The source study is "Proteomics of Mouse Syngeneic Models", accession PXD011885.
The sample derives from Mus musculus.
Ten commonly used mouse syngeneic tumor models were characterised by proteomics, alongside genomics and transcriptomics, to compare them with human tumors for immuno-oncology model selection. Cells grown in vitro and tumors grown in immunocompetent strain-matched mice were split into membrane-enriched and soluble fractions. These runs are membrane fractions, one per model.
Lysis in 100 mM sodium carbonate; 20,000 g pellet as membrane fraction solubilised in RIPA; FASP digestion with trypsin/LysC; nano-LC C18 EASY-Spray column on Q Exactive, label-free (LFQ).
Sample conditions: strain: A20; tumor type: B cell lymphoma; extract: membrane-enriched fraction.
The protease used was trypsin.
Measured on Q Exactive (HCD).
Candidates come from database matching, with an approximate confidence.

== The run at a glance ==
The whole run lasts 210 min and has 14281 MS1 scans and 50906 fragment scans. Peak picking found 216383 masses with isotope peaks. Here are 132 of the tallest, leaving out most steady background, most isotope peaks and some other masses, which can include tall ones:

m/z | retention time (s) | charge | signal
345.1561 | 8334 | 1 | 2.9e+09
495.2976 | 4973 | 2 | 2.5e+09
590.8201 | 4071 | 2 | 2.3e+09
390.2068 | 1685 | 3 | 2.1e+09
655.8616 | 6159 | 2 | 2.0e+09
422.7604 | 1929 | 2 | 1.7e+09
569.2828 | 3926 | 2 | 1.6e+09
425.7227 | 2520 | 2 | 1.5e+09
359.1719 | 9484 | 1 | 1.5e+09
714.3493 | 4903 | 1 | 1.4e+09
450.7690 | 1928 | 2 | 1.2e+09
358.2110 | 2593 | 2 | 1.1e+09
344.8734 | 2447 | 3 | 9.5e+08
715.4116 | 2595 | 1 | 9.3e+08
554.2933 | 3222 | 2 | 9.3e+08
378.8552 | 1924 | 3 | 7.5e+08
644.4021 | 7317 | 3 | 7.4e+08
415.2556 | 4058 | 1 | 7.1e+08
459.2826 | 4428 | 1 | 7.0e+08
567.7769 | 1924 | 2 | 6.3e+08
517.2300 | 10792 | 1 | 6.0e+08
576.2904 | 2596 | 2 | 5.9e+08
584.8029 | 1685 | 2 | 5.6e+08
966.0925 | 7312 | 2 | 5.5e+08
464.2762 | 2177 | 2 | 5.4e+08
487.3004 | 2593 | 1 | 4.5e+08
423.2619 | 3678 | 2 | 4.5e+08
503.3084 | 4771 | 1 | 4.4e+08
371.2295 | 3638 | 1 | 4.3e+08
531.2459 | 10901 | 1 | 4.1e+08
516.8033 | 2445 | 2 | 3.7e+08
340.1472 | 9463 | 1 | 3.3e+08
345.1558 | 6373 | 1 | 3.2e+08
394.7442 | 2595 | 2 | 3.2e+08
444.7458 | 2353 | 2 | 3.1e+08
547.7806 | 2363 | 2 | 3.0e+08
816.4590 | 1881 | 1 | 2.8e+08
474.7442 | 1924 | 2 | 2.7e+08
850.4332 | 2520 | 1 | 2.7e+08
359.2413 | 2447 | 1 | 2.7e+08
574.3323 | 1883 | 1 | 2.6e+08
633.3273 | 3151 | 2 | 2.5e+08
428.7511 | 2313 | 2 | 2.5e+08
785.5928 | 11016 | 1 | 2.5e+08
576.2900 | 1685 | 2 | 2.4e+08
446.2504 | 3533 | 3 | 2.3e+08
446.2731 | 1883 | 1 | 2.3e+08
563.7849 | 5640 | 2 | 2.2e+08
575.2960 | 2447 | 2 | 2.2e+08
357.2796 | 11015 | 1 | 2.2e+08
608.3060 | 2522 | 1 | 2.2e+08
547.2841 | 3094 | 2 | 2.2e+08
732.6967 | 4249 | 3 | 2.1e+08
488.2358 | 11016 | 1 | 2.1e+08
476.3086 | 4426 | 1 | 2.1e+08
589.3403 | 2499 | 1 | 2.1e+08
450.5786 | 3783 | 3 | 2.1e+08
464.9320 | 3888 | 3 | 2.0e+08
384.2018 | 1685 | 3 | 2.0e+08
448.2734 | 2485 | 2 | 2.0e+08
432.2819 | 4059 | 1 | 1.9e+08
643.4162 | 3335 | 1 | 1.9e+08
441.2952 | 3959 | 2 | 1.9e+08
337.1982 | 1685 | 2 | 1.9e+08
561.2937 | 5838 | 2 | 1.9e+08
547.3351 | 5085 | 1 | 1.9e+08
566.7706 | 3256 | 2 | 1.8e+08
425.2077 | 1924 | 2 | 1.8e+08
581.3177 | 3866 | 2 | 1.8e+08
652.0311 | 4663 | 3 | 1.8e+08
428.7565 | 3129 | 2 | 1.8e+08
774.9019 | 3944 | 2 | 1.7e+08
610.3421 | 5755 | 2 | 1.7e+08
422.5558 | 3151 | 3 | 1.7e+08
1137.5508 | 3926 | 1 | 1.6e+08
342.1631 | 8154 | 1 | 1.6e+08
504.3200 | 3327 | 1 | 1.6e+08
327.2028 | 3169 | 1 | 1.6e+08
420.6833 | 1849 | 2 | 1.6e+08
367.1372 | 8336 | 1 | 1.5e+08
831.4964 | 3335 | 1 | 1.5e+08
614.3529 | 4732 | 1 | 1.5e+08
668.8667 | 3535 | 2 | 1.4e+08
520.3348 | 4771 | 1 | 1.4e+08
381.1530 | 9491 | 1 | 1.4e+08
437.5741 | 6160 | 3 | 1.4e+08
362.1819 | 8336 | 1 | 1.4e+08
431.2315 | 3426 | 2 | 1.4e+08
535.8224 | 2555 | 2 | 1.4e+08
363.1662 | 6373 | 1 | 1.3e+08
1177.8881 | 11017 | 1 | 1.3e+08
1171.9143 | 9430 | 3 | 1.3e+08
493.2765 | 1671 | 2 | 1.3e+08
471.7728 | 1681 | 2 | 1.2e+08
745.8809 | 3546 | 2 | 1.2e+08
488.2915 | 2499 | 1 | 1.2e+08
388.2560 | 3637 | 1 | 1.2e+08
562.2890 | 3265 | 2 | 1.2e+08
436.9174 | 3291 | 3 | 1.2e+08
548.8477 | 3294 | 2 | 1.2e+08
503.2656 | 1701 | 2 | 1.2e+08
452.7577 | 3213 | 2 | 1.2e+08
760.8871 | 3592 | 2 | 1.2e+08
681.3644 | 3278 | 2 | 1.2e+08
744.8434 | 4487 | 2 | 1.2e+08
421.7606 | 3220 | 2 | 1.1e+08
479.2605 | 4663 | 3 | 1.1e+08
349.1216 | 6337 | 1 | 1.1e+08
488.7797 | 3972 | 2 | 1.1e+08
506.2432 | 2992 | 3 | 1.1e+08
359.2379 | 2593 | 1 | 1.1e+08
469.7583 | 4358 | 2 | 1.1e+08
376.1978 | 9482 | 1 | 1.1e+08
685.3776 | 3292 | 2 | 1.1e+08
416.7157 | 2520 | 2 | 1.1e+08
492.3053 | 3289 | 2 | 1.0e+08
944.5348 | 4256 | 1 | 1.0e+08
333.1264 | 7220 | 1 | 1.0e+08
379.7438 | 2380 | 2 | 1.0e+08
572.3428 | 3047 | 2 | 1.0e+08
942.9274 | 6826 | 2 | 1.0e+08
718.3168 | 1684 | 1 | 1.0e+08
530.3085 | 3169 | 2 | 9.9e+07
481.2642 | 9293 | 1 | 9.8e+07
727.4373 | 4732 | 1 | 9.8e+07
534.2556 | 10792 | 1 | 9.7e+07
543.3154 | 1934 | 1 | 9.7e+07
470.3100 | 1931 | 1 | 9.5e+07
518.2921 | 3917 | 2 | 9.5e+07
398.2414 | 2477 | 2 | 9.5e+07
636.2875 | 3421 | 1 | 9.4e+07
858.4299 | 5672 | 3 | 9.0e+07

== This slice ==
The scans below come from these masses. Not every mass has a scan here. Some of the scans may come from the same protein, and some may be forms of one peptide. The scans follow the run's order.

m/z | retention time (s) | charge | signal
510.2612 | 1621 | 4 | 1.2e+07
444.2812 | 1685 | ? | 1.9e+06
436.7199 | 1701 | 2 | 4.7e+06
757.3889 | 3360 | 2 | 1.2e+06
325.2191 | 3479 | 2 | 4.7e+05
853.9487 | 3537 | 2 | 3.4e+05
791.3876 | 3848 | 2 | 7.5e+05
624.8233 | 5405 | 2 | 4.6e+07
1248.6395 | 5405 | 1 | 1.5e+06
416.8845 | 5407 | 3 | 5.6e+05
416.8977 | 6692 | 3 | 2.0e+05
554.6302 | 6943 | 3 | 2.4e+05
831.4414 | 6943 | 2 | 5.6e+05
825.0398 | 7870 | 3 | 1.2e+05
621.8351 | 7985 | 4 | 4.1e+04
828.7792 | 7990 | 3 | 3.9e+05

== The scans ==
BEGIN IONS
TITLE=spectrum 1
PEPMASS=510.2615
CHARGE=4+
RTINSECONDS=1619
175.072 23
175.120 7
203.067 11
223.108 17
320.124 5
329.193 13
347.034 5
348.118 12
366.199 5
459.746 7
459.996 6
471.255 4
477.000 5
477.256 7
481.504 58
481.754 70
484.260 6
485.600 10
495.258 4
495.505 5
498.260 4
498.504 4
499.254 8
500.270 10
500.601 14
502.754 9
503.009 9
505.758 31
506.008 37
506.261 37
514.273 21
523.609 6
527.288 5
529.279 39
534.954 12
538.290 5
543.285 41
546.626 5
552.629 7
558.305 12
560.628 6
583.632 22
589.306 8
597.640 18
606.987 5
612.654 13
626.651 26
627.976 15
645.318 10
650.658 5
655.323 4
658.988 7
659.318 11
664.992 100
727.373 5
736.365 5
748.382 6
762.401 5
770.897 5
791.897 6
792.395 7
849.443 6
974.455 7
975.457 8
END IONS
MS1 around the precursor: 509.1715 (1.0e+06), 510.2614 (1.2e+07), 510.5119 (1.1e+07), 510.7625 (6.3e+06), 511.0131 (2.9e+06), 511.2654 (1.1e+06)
Best match: unassigned

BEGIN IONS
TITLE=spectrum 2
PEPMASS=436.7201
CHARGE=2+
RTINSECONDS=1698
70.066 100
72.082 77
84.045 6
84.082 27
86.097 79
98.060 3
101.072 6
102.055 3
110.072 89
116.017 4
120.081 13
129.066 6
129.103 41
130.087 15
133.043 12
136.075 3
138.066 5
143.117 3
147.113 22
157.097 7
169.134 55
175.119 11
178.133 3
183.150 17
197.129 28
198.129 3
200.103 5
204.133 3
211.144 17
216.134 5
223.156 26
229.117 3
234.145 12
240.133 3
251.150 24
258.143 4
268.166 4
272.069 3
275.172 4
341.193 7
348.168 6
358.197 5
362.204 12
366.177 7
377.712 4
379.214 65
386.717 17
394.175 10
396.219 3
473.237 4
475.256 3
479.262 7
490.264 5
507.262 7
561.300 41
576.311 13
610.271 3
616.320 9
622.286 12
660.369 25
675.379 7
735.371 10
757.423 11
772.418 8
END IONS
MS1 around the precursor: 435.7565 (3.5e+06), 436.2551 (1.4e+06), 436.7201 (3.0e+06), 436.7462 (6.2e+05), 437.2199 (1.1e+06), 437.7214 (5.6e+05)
Best match: HLDIC[+57.0215]SK [0.99]
From: Solute carrier family 12 member 6 (Slc12a6, Q924N4)
Ions assigned:
147.113: y1
234.145: y2
394.175: y3
507.262: y4
622.286: y5
735.371: y6
251.150: b2
366.177: b3
479.262: b4
240.133: b4(2+)
129.103: y1-H2O
130.087: y1-NH3
216.134: y2-H2O
348.168: b3-H2O
223.156: a2
84.082: immonium K-NH3
86.097: immonium L/I
110.072: immonium H
133.043: immonium C(cam)
Likely interfering peptide: LPVAQSQK (2+, m/z 435.76): b2 211.144, y2 275.172, y3 362.204, y4 490.264, y5 561.300, y6 660.369, y7 757.423

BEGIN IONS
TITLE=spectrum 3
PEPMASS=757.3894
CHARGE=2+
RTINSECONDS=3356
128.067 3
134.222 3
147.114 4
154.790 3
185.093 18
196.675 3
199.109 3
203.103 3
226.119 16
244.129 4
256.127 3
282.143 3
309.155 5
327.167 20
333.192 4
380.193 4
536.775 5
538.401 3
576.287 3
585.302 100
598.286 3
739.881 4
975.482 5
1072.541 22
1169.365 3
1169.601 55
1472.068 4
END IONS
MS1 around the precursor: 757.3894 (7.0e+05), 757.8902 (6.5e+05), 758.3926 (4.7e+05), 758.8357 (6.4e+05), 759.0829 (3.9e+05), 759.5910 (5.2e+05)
Best match: AATTPPAGTASGPTWK [0.90]
From: Gag-Pol polyprotein (gag-pro-pol, G4V4Z1)
Ions assigned:
147.114: y1
333.192: y2
975.482: y10
1072.541: y11
536.775: y11(2+)
1169.601: y12
585.302: y12(2+)
244.129: b3
226.119: b3-H2O
327.167: b4-H2O
185.093: internal TT-H2O
199.109: internal TP
203.103: internal TT
256.127: internal GPT

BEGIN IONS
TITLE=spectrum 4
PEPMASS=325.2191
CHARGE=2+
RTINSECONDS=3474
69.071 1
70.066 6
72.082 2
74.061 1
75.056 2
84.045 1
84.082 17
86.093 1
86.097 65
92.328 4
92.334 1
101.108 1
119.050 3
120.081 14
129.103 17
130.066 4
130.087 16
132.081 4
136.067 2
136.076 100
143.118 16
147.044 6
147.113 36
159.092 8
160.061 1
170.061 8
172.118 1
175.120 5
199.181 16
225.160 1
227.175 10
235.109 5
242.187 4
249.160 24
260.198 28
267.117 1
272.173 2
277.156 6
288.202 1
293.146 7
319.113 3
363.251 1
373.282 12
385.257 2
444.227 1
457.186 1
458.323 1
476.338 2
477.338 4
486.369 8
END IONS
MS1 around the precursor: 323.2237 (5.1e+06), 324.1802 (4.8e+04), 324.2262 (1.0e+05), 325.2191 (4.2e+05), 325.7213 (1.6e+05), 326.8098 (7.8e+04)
Best match: unidentified

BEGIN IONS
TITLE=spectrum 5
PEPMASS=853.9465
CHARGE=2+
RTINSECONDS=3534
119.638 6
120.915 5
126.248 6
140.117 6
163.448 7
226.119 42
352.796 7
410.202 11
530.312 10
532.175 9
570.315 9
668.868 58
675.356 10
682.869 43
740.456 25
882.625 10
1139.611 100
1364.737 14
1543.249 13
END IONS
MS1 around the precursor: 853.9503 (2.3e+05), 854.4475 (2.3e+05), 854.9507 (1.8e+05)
Best match: ASPSPQPSSQPLQINR [0.90]
From: Echinoderm microtubule-associated protein-like 4 (Eml4, Q3UMY5)
Ions assigned:
530.312: y4
740.456: y6
1139.611: y10
570.315: y10(2+)
1364.737: y12
682.869: y12(2+)
226.119: internal PQ

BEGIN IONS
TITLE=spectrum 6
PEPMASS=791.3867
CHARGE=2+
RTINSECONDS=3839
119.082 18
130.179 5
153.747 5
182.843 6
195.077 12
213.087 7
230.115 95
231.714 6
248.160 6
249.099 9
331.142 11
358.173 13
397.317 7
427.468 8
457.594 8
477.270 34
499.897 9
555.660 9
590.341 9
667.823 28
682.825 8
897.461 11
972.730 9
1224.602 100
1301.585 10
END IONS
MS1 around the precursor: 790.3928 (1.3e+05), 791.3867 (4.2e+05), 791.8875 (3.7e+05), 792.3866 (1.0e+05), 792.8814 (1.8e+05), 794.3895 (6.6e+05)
Best match: TQQPTEC[+57.0215]FLTQTK [0.99]
From: Protein CMSS1 (Cmss1, Q9CZT6)
Ions assigned:
248.160: y2
477.270: y4
590.341: y5
897.461: y7
1224.602: y10
230.115: b2
358.173: b3
667.823: y11-H2O(2+)
213.087: b2-NH3

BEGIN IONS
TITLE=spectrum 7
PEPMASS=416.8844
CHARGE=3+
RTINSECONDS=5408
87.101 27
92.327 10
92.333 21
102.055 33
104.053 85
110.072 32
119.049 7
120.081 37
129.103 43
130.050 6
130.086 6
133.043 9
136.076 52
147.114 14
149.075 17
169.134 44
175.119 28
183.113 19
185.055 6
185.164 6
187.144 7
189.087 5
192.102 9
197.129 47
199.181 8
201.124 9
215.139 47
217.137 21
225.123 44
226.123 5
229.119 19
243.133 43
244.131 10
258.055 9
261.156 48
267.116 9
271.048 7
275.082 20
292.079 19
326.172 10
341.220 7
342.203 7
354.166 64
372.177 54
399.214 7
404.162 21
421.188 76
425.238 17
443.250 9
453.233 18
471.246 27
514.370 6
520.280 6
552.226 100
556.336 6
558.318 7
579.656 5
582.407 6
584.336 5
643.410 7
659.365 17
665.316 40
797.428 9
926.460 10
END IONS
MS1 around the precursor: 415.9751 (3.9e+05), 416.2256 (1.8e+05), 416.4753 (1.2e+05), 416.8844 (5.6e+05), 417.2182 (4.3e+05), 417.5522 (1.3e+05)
Best match: ELEVLLMC[+57.0215]NK [0.99]
From: Large ribosomal subunit protein eL32 (Rpl32, P62911)
Ions assigned:
147.114: y1
261.156: y2
421.188: y3
552.226: y4
665.316: y5
243.133: b2
372.177: b3
471.246: b4
584.336: b5
129.103: y1-H2O
130.086: y1-NH3
244.131: y2-NH3
404.162: y3-NH3
225.123: b2-H2O
354.166: b3-H2O
453.233: b4-H2O
102.055: a1
215.139: a2
443.250: a4
556.336: a5
201.124: internal EV-CO
229.119: internal EV
275.082: internal C[+57.0215]N
292.079: internal MC[+57.0215]
342.203: internal LEV
104.053: immonium M
133.043: immonium C(cam)

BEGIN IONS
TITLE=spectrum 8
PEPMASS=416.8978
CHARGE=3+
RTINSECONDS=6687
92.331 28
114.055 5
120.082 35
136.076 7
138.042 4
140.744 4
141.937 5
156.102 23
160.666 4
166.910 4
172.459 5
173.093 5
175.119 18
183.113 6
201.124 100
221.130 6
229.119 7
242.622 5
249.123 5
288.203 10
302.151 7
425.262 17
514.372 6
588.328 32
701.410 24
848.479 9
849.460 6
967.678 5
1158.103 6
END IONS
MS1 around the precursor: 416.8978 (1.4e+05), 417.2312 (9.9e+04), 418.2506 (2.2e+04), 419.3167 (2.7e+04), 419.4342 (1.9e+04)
Best match: DLATFLYHLR [0.99]
From: Solute carrier family 12 member 6 (Slc12a6, Q924N4)
Ions assigned:
175.119: y1
288.203: y2
425.262: y3
588.328: y4
701.410: y5
848.479: y6
229.119: b2
201.124: a2
173.093: internal AT
221.130: internal TF-CO
249.123: internal TF
120.082: immonium F
136.076: immonium Y

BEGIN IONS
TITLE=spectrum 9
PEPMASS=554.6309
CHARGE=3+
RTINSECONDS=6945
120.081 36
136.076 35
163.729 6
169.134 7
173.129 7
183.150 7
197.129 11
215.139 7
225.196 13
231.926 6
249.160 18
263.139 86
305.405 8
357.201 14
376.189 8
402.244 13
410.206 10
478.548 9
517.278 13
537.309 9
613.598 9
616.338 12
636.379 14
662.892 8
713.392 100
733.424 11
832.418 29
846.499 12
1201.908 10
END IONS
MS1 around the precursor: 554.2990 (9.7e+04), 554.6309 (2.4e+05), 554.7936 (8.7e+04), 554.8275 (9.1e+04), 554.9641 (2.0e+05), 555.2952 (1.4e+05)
Best match: EIQGFFNIPVDNLR [0.90]
From: Phosphoribosyl pyrophosphate synthase-associated protein 2 (Prpsap2, Q8R574)
Ions assigned:
402.244: y3
517.278: y4
616.338: y5
713.392: y6
357.201: y6(2+)
410.206: b4-H2O
215.139: a2
120.081: immonium F

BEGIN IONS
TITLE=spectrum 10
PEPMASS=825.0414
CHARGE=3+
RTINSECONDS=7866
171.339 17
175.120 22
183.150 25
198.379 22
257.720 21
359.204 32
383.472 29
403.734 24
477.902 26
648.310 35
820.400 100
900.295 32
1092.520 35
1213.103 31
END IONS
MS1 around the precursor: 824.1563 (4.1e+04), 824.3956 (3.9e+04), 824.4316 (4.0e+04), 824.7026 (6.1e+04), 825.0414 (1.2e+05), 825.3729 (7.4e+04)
Best match: DMNDTLTTALMDAC[+57.0215]VTASAMPSR via the M+1 peak [0.60]
From: Nucleolar MIF4G domain-containing protein 1 (Nom1, Q3UFM5), if the peptide is right
Ions assigned:
175.120: y1
359.204: y3
648.310: y6
820.400: y8

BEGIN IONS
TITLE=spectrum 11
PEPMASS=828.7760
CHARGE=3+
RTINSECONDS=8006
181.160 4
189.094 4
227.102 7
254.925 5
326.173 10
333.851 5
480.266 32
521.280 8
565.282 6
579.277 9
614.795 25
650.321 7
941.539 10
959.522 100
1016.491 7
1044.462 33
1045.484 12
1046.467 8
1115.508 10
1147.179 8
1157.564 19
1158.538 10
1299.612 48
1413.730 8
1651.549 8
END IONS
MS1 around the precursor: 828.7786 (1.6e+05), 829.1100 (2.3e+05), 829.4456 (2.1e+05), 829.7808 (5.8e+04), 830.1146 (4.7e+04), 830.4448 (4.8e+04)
Best match: TLSAEHEEFIAALIPEVILC[+57.0215]TK [0.90]
From: RRP12-like protein (Rrp12, Q6P5B0)
Ions assigned:
521.280: y4
959.522: y8
480.266: y8(2+)
1044.462: b9
1157.564: b10
579.277: b10(2+)
614.795: b11(2+)
1299.612: b12
650.321: b12(2+)
227.102: internal PE
326.173: internal PEV

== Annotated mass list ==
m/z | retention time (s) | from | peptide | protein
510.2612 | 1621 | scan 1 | not assigned | -
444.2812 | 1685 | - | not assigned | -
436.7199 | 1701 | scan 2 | HLDIC[+57.0215]SK | Slc12a6
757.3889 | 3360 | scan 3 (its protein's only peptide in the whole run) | AATTPPAGTASGPTWK | gag-pro-pol (rests on one peptide)
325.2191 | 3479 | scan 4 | not assigned | -
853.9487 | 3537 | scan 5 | ASPSPQPSSQPLQINR | Eml4
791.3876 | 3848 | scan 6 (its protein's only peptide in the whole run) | TQQPTEC[+57.0215]FLTQTK | Cmss1 (rests on one peptide)
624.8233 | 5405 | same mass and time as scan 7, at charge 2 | ELEVLLMC[+57.0215]NK | Rpl32
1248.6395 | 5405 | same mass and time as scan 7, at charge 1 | ELEVLLMC[+57.0215]NK | Rpl32
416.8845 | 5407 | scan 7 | ELEVLLMC[+57.0215]NK | Rpl32
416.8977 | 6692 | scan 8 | DLATFLYHLR | Slc12a6
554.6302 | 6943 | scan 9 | EIQGFFNIPVDNLR | Prpsap2
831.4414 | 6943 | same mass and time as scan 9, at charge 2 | EIQGFFNIPVDNLR | Prpsap2
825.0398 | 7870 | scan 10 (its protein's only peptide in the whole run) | DMNDTLTTALMDAC[+57.0215]VTASAMPSR via the M+1 peak (uncertain) | Nom1, if the peptide is right (rests on one peptide)
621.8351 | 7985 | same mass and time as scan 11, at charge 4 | TLSAEHEEFIAALIPEVILC[+57.0215]TK | Rrp12
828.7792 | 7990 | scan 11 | TLSAEHEEFIAALIPEVILC[+57.0215]TK | Rrp12

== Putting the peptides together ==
- Scans 2 and 8: 2 peptides of Solute carrier family 12 member 6 (Slc12a6, Q924N4). These scans cover residues 386-392 and 959-968 of its 1150 residues.